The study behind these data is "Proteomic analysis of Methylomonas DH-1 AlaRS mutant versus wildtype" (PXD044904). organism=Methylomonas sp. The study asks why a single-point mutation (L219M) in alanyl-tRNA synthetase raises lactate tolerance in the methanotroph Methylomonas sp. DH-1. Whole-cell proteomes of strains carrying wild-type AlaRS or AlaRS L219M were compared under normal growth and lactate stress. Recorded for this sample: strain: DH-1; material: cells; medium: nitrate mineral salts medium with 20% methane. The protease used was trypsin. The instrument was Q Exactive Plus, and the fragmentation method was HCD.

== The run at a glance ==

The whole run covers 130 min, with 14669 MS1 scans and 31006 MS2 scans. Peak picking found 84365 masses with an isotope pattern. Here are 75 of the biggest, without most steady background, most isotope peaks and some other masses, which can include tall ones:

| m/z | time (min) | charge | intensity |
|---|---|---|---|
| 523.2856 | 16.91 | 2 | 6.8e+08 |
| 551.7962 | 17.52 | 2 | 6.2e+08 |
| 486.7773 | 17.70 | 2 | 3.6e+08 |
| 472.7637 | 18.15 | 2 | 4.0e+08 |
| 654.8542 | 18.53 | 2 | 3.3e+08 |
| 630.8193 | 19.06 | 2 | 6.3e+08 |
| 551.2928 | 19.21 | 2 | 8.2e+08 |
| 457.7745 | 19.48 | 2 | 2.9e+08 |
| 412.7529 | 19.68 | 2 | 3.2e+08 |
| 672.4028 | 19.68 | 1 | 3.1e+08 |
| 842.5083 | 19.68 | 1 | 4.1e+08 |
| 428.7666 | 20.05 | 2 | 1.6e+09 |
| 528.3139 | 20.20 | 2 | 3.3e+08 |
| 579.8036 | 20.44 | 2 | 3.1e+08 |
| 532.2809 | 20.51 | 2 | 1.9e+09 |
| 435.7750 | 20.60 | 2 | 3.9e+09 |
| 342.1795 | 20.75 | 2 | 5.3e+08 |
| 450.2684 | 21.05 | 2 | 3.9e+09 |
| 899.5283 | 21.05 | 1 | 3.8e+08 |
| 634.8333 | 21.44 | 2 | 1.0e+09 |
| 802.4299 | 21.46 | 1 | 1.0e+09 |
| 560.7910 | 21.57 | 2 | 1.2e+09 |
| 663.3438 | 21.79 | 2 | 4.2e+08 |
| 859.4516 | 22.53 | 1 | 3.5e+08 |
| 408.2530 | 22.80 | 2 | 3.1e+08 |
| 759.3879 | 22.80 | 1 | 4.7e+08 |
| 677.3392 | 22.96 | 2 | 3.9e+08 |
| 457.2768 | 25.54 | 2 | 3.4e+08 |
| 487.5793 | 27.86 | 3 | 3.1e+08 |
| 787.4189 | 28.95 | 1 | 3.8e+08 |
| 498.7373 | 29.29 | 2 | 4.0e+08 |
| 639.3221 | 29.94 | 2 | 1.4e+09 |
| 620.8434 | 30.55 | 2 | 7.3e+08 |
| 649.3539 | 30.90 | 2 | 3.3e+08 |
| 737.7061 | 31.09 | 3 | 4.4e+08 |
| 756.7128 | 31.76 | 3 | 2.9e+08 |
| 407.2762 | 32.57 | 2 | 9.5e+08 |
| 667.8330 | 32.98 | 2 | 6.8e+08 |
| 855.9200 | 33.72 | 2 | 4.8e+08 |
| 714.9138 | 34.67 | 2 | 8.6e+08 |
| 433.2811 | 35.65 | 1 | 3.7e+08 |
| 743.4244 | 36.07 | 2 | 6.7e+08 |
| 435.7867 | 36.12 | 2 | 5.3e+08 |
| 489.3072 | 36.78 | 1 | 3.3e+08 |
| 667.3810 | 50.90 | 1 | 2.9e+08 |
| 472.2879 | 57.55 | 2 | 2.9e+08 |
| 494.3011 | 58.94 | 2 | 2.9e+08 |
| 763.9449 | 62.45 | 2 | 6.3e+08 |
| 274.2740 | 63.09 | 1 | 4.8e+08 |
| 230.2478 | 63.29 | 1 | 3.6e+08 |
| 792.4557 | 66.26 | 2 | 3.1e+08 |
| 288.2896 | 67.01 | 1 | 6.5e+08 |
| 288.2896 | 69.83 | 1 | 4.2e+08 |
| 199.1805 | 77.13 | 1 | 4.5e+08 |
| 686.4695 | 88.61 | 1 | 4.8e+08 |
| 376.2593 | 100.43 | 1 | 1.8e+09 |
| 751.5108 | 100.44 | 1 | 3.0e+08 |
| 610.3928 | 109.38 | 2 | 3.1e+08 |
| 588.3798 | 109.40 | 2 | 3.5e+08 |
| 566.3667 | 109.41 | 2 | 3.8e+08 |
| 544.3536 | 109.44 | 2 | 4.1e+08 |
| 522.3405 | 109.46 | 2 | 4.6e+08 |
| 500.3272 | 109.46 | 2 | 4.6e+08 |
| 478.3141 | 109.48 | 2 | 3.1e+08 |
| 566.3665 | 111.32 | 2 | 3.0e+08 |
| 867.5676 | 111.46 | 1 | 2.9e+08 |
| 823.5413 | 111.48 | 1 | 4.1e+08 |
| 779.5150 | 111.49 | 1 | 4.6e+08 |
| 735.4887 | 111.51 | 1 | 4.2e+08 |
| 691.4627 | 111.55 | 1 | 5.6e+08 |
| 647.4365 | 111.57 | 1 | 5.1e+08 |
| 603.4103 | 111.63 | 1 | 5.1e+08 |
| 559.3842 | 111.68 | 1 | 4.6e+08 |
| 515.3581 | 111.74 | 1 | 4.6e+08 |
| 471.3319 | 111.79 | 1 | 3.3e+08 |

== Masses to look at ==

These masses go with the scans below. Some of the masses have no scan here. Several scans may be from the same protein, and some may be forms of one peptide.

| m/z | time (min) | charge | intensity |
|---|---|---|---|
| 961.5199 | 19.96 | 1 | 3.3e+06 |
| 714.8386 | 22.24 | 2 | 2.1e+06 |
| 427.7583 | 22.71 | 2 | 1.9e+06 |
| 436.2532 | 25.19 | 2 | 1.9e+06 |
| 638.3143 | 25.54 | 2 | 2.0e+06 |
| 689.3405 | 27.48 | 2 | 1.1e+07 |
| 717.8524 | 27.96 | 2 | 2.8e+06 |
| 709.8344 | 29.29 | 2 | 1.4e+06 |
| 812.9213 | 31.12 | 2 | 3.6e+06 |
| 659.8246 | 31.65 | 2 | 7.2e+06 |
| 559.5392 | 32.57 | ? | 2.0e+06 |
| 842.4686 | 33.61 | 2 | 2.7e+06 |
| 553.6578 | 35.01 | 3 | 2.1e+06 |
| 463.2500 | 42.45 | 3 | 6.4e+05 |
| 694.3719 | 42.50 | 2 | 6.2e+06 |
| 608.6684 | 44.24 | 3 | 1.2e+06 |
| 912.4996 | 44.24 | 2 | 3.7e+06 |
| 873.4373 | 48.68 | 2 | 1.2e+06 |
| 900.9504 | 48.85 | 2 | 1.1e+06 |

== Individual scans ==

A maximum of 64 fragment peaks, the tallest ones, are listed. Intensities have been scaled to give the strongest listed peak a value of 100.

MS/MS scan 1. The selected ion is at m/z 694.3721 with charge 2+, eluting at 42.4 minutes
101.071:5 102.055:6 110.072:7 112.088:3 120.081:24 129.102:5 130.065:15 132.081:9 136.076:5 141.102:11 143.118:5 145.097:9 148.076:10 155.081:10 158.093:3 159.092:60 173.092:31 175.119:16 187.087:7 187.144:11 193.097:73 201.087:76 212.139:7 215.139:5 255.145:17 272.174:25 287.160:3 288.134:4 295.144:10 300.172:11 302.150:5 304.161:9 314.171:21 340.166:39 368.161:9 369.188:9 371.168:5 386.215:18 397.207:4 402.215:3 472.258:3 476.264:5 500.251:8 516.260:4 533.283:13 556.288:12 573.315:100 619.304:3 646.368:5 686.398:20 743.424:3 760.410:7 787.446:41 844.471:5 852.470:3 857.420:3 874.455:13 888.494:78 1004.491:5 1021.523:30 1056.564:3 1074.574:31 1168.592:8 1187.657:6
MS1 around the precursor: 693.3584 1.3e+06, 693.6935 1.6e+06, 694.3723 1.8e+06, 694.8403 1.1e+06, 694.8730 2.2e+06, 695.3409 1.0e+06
Assignments: y1+ (175.119), y2+ (272.174), y4+ (476.264), y5+ (573.315), y6+ (686.398), y7+ (787.446), y8+ (888.494), y9+ (1074.574), y10+ (1187.657), b2+ (201.087), b3+ (314.171), b4+ (500.251), y1-NH3+ (158.093), y2-NH3+ (255.145), y3-NH3+ (402.215), y5-NH3+ (556.288), y9-H2O+ (1056.564), a2+ (173.092), a4+ (472.258), internal PG (155.081), internal TL-CO (187.144), internal TL (215.139), internal WT (288.134), internal LW (300.172), internal PGF (302.150), imm(E) (102.055), imm(R-NH3) (112.088), imm(F) (120.081), imm(W) (159.092)
Possible peptides:
* AELWTTLPGFPR (0.99)
Protein: MxaK protein (A1356_03175, A0AA91D7X1, Methylomonas koyamae)

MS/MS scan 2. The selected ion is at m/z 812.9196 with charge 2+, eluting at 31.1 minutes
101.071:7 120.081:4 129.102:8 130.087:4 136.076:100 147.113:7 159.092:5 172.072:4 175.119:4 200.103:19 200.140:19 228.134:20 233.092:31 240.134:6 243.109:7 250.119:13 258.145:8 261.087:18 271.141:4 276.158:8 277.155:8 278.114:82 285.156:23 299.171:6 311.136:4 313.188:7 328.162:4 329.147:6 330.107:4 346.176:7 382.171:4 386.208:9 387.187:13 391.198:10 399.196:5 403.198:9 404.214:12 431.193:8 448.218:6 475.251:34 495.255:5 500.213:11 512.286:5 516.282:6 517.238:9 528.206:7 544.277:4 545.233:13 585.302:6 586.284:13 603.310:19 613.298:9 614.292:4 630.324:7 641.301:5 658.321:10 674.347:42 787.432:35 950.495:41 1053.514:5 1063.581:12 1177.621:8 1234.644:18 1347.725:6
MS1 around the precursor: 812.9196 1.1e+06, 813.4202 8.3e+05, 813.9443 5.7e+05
Assignments: y1+ (147.113), y2+ (276.158), y3+ (404.214), y4+ (475.251), y5+ (603.310), y6+ (674.347), y7+ (787.432), y8+ (950.495), y9+ (1063.581), y10+ (1177.621), y11+ (1234.644), y12+ (1347.725), b2+ (278.114), b3+ (391.198), b4+ (448.218), y1-H2O+ (129.102), y1-NH3+ (130.087), y2-H2O+ (258.145), y3-H2O+ (386.208), y3-NH3+ (387.187), y5-H2O+ (585.302), y5-NH3+ (586.284), b2-NH3+ (261.087), b4-NH3+ (431.193), b5-NH3+ (545.233), b6-NH3+ (658.321), a2+ (250.119), internal GN (172.072), internal AQ (200.103), internal NL-CO (200.140), internal NL (228.134), internal AQA (271.141), internal LY (277.155), internal NLG (285.156), internal AQE-H2O (311.136), internal LAQ (313.188), internal QAQ (328.162), internal AQE (329.147), internal NLGN (399.196), imm(Q) (101.071), imm(Y) (136.076)
Possible peptides:
* YNLGNLYLAQAQEK (0.99)
Protein: MxaK protein (A1356_03175, A0AA91D7X1, Methylomonas koyamae)

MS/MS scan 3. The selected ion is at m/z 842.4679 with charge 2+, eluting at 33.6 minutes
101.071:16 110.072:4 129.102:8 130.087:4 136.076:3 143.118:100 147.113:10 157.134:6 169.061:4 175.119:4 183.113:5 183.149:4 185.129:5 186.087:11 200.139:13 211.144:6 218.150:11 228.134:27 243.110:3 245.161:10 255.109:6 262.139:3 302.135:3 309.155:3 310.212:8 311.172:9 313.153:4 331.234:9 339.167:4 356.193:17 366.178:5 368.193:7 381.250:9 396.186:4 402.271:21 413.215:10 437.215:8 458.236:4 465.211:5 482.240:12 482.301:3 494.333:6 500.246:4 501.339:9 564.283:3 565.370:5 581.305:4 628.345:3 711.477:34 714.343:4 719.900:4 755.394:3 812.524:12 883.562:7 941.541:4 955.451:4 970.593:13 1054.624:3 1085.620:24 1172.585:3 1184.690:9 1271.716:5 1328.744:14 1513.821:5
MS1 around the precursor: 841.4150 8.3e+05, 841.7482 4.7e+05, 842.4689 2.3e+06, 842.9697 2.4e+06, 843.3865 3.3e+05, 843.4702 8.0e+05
Assignments: y1+ (147.113), y2+ (218.150), y3+ (331.234), y4+ (402.271), y5+ (501.339), y7+ (711.477), y8+ (812.524), y9+ (883.562), y10+ (970.593), y11+ (1085.620), y12+ (1184.690), y13+ (1271.716), y14+ (1328.744), y16+ (1513.821), b2+ (228.134), b3+ (356.193), b4+ (413.215), b5+ (500.246), b7+ (714.343), y1-H2O+ (129.102), y1-NH3+ (130.087), y15-H2O++ (719.900), b3-NH3+ (339.167), b4-NH3+ (396.186), b5-H2O+ (482.240), b6-H2O+ (581.305), b10-H2O+ (955.451), a1+ (143.118), a2+ (200.139), internal AL-CO (157.134), internal PL-CO (183.149), internal AL (185.129), internal GQ (186.087), internal PL (211.144), internal GQG (243.110), internal SVD (302.135), internal PLV (310.212), internal PLVA (381.250), internal PLVAL (494.333), internal PLVALA (565.370), imm(Q) (101.071)
Possible peptides:
* (+57.02)-LGQGSVDSATPLVALAK (0.80)
Protein: MxaK protein (A1356_03175, A0AA91D7X1, Methylomonas koyamae), if the peptide is right

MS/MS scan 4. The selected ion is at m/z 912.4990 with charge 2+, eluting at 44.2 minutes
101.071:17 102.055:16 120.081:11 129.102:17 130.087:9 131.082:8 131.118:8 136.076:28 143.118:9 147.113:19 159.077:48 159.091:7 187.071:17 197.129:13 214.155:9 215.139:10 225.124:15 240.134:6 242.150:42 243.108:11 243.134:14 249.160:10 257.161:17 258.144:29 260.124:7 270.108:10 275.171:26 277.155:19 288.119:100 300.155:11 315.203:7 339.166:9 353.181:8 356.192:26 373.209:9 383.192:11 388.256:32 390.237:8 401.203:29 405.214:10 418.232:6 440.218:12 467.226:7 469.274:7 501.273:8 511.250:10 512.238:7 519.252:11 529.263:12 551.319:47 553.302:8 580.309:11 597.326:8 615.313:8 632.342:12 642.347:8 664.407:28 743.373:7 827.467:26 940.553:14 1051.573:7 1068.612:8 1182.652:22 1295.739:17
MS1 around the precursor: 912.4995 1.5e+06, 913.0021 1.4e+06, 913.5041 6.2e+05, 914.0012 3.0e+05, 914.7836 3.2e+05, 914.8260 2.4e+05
Assignments: y1+ (147.113), y2+ (275.171), y3+ (388.256), y4+ (551.319), y5+ (664.407), y6+ (827.467), y7+ (940.553), y8+ (1068.612), y9+ (1182.652), y10+ (1295.739), b2+ (159.077), b3+ (288.119), b4+ (401.203), b5+ (529.263), b6+ (642.347), y1-H2O+ (129.102), y1-NH3+ (130.087), y2-H2O+ (257.161), y2-NH3+ (258.144), b3-H2O+ (270.108), b4-H2O+ (383.192), b5-H2O+ (511.250), b5-NH3+ (512.238), a2+ (131.082), a3+ (260.124), a4+ (373.209), internal GE (187.071), internal LQ-CO (214.155), internal EL-CO (215.139), internal EL-H2O (225.124), internal LQ (242.150), internal NQ (243.108), internal EL (243.134), internal LY-CO (249.160), internal LY (277.155), internal GEL (300.155), internal QLN (356.192), internal LYL (390.237), internal QLY (405.214), internal YLY (440.218), internal LQLN (469.274), internal LYLY (553.302), imm(Q) (101.071), imm(E) (102.055), imm(Y) (136.076)
Possible peptides:
* TGELQLNQLYLYLQK (0.99)
Protein: Porin (A1507_09110, A0A177NKB6, Methylomonas koyamae)

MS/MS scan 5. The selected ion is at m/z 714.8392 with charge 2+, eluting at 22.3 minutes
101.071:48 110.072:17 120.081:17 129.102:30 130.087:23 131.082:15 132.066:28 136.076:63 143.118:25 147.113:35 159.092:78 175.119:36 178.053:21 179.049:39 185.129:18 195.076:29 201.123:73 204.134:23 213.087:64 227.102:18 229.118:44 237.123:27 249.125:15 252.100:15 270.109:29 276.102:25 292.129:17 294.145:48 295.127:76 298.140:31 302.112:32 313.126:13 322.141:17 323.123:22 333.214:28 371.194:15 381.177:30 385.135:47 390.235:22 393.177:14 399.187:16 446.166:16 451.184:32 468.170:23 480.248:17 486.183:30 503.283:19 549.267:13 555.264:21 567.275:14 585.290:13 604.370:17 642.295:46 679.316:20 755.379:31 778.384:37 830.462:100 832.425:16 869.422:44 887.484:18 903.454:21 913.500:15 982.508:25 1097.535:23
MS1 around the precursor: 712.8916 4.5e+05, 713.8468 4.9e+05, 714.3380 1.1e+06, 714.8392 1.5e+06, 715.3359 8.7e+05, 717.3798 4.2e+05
Assignments: y1+ (175.119), y5+ (555.264), y6+ (642.295), y7+ (755.379), y8+ (869.422), y9+ (982.508), y10+ (1097.535), y10++ (549.267), b4+ (446.166), b3-H2O+ (313.126), imm(H) (110.072), imm(W) (159.092)
Possible peptides:
* GSWDLNLSGHGER selected as M+1 (0.99)
Protein: Porin (A1507_09110, A0A177NKB6, Methylomonas koyamae)

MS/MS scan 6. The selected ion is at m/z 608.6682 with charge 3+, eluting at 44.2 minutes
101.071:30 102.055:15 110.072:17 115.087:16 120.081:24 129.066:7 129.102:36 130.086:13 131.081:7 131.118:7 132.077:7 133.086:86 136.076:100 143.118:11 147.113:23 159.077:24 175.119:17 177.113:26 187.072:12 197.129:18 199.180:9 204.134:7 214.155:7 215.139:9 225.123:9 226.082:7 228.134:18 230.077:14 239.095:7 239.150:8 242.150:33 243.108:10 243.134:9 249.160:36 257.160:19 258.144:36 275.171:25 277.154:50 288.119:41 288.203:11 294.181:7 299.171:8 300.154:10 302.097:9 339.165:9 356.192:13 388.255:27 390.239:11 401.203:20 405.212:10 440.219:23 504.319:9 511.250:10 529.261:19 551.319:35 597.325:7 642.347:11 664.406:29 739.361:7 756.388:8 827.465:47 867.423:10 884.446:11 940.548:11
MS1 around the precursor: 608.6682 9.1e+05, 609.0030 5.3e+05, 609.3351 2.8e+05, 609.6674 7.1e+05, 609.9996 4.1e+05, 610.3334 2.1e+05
Same neutral mass as scan 4, in a different charge state and at about the same time. Recurring here: scan 4's b6+, y1+, y2+, y3+, y4+, y5+, y6+ and y7+.
Assignments: y1+ (147.113), y2+ (275.171), y3+ (388.255), y4+ (551.319), y5+ (664.406), y6+ (827.465), y7+ (940.548), b2+ (159.077), b3+ (288.119), b4+ (401.203), b5+ (529.261), b6+ (642.347), b7+ (756.388), b8+ (884.446), y1-H2O+ (129.102), y1-NH3+ (130.086), y2-H2O+ (257.160), y2-NH3+ (258.144), b5-H2O+ (511.250), b7-NH3+ (739.361), b8-NH3+ (867.423), a2+ (131.081), internal GE (187.072), internal LQ-CO (214.155), internal EL-CO (215.139), internal EL-H2O (225.123), internal LN (228.134), internal LQ (242.150), internal NQ (243.108), internal EL (243.134), internal LY-CO (249.160), internal LY (277.154), internal GEL (300.154), internal QLN (356.192), internal LYL (390.239), internal QLY (405.212), internal YLY (440.219), imm(Q) (101.071), imm(E) (102.055), imm(Y) (136.076)
Possible peptides:
* TGELQLNQLYLYLQK (0.99)
Protein: Porin (A1507_09110, A0A177NKB6, Methylomonas koyamae)

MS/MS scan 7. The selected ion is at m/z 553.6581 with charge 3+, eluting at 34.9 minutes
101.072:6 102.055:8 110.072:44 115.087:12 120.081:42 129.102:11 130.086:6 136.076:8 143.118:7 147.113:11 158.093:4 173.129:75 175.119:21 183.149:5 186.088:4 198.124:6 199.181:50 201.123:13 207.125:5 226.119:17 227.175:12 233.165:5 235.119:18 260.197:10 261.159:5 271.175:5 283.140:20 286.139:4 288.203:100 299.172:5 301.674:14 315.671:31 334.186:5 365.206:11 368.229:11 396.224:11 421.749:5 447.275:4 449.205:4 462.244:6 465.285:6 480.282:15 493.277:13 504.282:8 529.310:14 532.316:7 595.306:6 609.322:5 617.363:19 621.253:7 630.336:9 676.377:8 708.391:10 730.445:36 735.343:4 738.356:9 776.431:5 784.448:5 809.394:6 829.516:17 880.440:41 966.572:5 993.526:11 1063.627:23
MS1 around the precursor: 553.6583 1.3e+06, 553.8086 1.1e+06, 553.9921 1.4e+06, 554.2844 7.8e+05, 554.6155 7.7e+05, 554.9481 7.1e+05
Assignments: y1+ (175.119), y2+ (288.203), y4+ (504.282), y5+ (617.363), y6+ (730.445), y7+ (829.516), y8+ (966.572), y9+ (1063.627), y9++ (532.316), b2+ (201.123), y1-NH3+ (158.093), y2-NH3+ (271.175), a2+ (173.129), internal QG (186.088), internal PQ-CO (198.124), internal LI-CO (199.181), internal PH-CO (207.125), internal PQ (226.119), internal LI (227.175), internal PH (235.119), internal PQG (283.140), internal QGL (299.172), internal PHV (334.186), internal LPQG (396.224), internal LPHV (447.275), internal PQGLP (493.277), internal PQGLPH (630.336), imm(Q) (101.072), imm(H) (110.072)
Possible peptides:
* SLPQGLPHVLITDIR (0.99)
Protein: DNA-binding transcriptional regulator NtrC (glnG, A0A177NKX6, Methylomonas koyamae)

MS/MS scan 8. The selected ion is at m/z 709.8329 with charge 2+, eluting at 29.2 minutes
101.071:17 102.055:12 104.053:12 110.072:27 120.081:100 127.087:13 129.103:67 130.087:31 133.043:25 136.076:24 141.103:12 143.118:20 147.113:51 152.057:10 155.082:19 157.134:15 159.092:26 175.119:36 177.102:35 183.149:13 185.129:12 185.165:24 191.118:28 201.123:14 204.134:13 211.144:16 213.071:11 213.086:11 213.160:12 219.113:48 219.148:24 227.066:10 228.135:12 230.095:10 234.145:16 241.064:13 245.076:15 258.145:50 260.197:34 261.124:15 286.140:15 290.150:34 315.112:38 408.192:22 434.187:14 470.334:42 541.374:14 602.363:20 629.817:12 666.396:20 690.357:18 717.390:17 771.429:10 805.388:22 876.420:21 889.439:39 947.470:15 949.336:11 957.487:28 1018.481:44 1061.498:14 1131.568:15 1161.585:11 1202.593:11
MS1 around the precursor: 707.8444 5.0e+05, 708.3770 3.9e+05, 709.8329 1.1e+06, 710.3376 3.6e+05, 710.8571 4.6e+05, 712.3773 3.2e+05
Assignments: y1+ (147.113), y2+ (260.197), y4+ (470.334), y5+ (541.374), y7+ (771.429), y9+ (957.487), y11+ (1161.585), y12++ (629.817), b3+ (315.112), b9+ (949.336), y1-H2O+ (129.103), y1-NH3+ (130.087), a1+ (133.043), a2+ (230.095), imm(E) (102.055), imm(F) (120.081)
Possible peptides:
* C(+57.02)PGFGEDDAPLLK (0.99)
Protein: Uncharacterized protein (A1356_12005, A0A291IQA1, Methylomonas koyamae)

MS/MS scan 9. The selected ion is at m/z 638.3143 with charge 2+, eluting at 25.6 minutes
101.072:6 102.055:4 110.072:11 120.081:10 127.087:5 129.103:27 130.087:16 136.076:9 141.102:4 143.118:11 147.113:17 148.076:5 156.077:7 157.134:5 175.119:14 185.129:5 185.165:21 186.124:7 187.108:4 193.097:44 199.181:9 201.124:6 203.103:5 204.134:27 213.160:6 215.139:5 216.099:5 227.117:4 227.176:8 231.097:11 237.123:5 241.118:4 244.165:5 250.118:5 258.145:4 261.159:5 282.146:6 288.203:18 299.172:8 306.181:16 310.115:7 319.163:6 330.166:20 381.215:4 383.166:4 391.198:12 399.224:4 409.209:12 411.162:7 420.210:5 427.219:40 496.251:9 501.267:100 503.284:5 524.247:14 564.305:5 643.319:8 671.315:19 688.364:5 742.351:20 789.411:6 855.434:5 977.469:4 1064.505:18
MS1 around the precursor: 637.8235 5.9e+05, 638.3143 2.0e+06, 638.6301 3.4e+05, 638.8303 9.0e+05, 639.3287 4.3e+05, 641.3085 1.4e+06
Assignments: nothing assigned
Possible peptides: no confident match

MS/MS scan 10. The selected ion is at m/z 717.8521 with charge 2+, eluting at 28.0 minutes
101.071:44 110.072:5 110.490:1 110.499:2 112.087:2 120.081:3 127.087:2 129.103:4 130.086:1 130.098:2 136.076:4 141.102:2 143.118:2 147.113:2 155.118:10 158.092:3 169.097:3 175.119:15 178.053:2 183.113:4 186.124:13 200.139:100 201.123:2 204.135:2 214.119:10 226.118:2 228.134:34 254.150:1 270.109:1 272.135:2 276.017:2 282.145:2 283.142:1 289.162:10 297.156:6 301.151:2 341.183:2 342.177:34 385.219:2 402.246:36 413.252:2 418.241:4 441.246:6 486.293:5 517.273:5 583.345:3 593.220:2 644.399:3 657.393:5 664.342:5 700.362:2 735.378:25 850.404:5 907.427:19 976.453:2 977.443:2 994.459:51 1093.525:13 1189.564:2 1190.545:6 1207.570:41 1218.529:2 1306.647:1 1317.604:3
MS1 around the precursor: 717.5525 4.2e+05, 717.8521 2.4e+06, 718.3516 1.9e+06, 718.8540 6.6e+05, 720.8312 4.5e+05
Assignments: y1+ (175.119), y3+ (289.162), y4+ (402.246), y5+ (517.273), y6+ (664.342), y7+ (735.378), y8+ (850.404), y9+ (907.427), y10+ (994.459), y11+ (1093.525), y12+ (1207.570), y13+ (1306.647), b2+ (228.134), b3+ (342.177), b4+ (441.246), y1-NH3+ (158.092), y3-NH3+ (272.135), y4-NH3+ (385.219), y10-H2O+ (976.453), y12-H2O+ (1189.564), y12-NH3+ (1190.545), a1+ (101.071), a2+ (200.139), a4+ (413.252), internal VN-CO (186.124), internal VN (214.119), internal NVS-H2O (283.142), internal NVS (301.151), imm(R-NH3) (112.087), imm(F) (120.081)
Possible peptides:
* (+57.02)-AVNVSGDAFDIGGR (0.85)
Protein: Porin (A1507_09110, A0A177NKB6, Methylomonas koyamae)

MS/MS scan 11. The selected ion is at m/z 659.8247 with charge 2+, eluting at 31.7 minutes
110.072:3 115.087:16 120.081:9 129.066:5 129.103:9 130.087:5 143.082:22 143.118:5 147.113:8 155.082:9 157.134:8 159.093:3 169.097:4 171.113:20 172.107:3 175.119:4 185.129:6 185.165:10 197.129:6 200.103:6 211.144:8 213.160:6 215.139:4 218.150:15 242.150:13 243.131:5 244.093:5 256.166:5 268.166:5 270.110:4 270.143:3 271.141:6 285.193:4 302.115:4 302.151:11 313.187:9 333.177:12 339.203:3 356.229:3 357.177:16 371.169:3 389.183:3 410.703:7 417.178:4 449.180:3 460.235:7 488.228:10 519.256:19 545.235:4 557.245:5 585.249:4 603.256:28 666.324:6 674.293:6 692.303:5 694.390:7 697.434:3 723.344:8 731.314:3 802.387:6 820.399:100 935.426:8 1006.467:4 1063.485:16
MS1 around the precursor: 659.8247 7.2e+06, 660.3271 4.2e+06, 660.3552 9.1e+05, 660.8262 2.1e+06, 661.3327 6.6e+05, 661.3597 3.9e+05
Assignments: y1+ (147.113), y2+ (218.150), y3+ (333.177), y4+ (519.256), y5+ (666.324), y6+ (723.344), y7+ (820.399), y7++ (410.703), y8+ (935.426), y9+ (1006.467), y10+ (1063.485), b2+ (143.082), b3+ (256.166), b4+ (313.187), y1-H2O+ (129.103), y1-NH3+ (130.087), y7-H2O+ (802.387), a2+ (115.087), a4+ (285.193), internal GA (129.066), internal LG-CO (143.118), internal PG (155.082), internal AL-CO (157.134), internal LG (171.113), internal AL (185.129), internal ALG (242.150), internal GAD (244.093), internal DPG (270.110), internal WD (302.115), internal PGF (302.151), internal LGAD (357.177), internal DPGF (417.178), internal FWD (449.180), internal PGFW (488.228), internal PGFWD (603.256), internal PGFWDA (674.293), imm(F) (120.081), imm(W) (159.093)
Possible peptides:
* AALGADPGFWDAK (0.99)
Protein: MxaK protein (A1356_03175, A0AA91D7X1, Methylomonas koyamae)

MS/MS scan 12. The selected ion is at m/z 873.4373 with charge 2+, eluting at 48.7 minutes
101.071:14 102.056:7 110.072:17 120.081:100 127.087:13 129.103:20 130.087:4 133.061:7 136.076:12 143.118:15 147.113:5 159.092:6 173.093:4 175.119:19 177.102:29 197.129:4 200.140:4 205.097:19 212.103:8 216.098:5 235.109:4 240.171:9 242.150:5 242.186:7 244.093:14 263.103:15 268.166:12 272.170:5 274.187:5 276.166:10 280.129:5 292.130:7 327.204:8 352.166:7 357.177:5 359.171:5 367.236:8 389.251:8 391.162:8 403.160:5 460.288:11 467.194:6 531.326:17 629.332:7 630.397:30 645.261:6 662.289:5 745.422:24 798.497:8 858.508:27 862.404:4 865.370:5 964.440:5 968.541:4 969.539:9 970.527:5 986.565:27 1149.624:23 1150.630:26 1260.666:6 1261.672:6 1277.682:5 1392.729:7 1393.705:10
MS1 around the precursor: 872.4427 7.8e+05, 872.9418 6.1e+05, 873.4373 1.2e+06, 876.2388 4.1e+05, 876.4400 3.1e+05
Assignments: y1+ (175.119), y2+ (276.166), y3+ (389.251), y4+ (460.288), y5+ (531.326), y6+ (630.397), y7+ (745.422), y8+ (858.508), y9+ (986.565), y10+ (1149.624), y11+ (1277.682), b2+ (205.097), b3+ (352.166), b4+ (467.194), y9-NH3+ (969.539), y11-NH3+ (1260.666), a2+ (177.102), internal DQ-CO (216.098), internal FD-CO (235.109), internal QL (242.150), internal DQ (244.093), internal FD (263.103), internal QY (292.130), internal QLD (357.177), internal FDQ (391.162), imm(Q) (101.071), imm(F) (120.081), imm(Y) (136.076), y10+ isotope (1150.630), y11-NH3+ isotope (1261.672)
Possible peptides:
* GFFDQYQLDVAALTR selected as M+2 (0.90)
Protein: Uncharacterized protein (A1356_12005, A0A291IQA1, Methylomonas koyamae)

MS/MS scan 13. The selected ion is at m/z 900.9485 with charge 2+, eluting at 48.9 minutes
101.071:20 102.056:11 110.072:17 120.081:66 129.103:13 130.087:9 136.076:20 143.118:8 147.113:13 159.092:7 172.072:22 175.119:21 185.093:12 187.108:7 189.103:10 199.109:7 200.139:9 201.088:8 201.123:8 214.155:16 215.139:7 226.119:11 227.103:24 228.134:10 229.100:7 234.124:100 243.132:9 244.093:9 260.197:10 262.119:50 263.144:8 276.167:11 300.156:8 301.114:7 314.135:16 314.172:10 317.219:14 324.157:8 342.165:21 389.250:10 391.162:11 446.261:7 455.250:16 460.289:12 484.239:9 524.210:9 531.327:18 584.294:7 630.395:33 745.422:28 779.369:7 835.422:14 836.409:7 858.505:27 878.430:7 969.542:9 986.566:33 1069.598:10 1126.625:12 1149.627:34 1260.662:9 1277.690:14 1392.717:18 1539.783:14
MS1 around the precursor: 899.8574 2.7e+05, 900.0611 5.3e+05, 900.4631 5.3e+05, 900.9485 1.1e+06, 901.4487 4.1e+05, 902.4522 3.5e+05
Assignments: y1+ (175.119), y2+ (276.167), y3+ (389.250), y4+ (460.289), y5+ (531.327), y6+ (630.395), y7+ (745.422), y8+ (858.505), y9+ (986.566), y10+ (1149.627), y11+ (1277.690), y12+ (1392.717), y13+ (1539.783), b2+ (262.119), b4+ (524.210), y9-NH3+ (969.542), y11-NH3+ (1260.662), y14-NH3++ (835.422), a2+ (234.124), internal LT (215.139), internal DQ (244.093), internal FDQ (391.162), imm(Q) (101.071), imm(F) (120.081), imm(Y) (136.076)
Possible peptides:
* (+57.02)-GFFDQYQLDVAALTR (0.70)
Protein: Uncharacterized protein (A1356_12005, A0A291IQA1, Methylomonas koyamae), if the peptide is right

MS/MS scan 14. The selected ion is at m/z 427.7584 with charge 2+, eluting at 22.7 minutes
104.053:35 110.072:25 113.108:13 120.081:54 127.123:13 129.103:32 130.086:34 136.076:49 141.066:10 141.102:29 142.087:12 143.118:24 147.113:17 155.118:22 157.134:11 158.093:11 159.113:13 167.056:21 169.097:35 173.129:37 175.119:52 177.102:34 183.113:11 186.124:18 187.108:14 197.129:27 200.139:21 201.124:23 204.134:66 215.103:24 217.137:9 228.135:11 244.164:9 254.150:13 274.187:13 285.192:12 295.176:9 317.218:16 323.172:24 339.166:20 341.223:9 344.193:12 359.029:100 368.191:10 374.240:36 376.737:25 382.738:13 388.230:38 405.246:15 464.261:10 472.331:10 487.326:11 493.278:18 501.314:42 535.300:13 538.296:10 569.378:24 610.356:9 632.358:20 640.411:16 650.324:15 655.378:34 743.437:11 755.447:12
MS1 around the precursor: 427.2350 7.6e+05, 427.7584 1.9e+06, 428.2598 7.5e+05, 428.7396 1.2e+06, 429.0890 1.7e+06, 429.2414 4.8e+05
Assignments: y1+ (175.119), y5+ (569.378), y5++ (285.192), y6+ (640.411), y7+ (755.447), b2+ (215.103), y1-NH3+ (158.093), a2+ (187.108)
Possible peptides:
* VDAPLLAR (0.40)
* VDAPILAR (0.40)
The sequence fits with Ile and with Leu.
Protein: Urease accessory protein UreF (ureF, A0ABY2CPX6, Methylomonas methanica)

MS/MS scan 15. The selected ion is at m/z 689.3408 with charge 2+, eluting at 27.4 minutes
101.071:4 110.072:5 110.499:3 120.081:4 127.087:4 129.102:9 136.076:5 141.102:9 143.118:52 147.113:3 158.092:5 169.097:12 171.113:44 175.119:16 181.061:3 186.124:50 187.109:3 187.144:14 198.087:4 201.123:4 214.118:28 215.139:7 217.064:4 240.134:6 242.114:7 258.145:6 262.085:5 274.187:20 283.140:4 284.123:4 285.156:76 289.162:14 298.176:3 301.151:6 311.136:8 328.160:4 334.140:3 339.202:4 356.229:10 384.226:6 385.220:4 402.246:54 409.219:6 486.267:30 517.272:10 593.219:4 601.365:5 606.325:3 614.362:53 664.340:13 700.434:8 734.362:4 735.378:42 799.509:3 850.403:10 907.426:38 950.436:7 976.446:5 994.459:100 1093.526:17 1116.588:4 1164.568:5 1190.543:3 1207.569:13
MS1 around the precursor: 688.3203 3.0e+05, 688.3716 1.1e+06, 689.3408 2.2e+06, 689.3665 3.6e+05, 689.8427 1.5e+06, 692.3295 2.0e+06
Compared with scan 10, this peptide measures about 57.02 Da lighter. The peaks in common include that scan's y5+, y6+, y7+, y8+, y9+, y10+, y11+ and y12+. Moved by the same mass: scan 10's b2+ to 171.113, b3+ to 285.156, b4+ to 384.226.
Assignments: y1+ (175.119), y3+ (289.162), y4+ (402.246), y5+ (517.272), y6+ (664.340), y7+ (735.378), y8+ (850.403), y9+ (907.426), y10+ (994.459), y11+ (1093.526), y12+ (1207.569), b2+ (171.113), b3+ (285.156), b4+ (384.226), y1-NH3+ (158.092), y4-NH3+ (385.220), y12-NH3+ (1190.543), a2+ (143.118), a4+ (356.229), internal VS-H2O (169.097), internal VN-CO (186.124), internal VS (187.109), internal VN (214.118), internal NVS-H2O (283.140), internal NVS (301.151), internal DAF (334.140), imm(F) (120.081)
Possible peptides:
* AVNVSGDAFDIGGR (0.99)
Protein: Porin (A1507_09110, A0A177NKB6, Methylomonas koyamae)

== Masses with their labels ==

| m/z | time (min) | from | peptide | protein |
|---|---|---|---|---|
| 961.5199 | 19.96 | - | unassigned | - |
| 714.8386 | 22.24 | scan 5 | GSWDLNLSGHGER selected as M+1 | Porin (A0A177NKB6) |
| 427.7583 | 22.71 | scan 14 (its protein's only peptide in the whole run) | VDAPLLAR (I or L uncertain) | ureF (rests on one peptide) |
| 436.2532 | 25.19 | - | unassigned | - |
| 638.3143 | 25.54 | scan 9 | unassigned | - |
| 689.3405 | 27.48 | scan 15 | AVNVSGDAFDIGGR | Porin (A0A177NKB6) |
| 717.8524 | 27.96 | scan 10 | (+57.02)-AVNVSGDAFDIGGR | Porin (A0A177NKB6) |
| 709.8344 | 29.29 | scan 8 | C(+57.02)PGFGEDDAPLLK | Uncharacterized protein (A0A291IQA1) |
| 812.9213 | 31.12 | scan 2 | YNLGNLYLAQAQEK | MxaK protein (A0AA91D7X1) |
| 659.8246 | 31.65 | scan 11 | AALGADPGFWDAK | MxaK protein (A0AA91D7X1) |
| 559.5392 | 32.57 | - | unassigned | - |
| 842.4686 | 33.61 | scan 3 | (+57.02)-LGQGSVDSATPLVALAK (uncertain) | MxaK protein (A0AA91D7X1), if the peptide is right |
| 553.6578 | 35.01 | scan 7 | SLPQGLPHVLITDIR | glnG |
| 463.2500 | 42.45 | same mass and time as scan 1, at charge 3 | AELWTTLPGFPR | MxaK protein (A0AA91D7X1) |
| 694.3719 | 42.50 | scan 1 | AELWTTLPGFPR | MxaK protein (A0AA91D7X1) |
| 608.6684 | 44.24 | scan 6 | TGELQLNQLYLYLQK | Porin (A0A177NKB6) |
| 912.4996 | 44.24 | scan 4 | TGELQLNQLYLYLQK | Porin (A0A177NKB6) |
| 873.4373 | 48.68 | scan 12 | GFFDQYQLDVAALTR selected as M+2 | Uncharacterized protein (A0A291IQA1) |
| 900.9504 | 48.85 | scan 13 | (+57.02)-GFFDQYQLDVAALTR (uncertain) | Uncharacterized protein (A0A291IQA1), if the peptide is right |

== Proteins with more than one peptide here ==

- Scans 1, 2 and 11: 3 peptides of MxaK protein (A1356_03175, A0AA91D7X1, Methylomonas koyamae). These scans cover residues 98-111, 133-145 and 174-185 of its 188 residues. Scan 3 may belong here too.
- Scans 4, 5, 6, 10 and 15: 3 peptides of Porin (A1507_09110, A0A177NKB6, Methylomonas koyamae). These scans cover residues 88-116 and 141-153 of its 447 residues.
- Scans 8 and 12: 2 peptides of Uncharacterized protein (A1356_12005, A0A291IQA1, Methylomonas koyamae). These scans cover residues 176-188 and 343-357 of its 363 residues. Scan 13 may belong here too.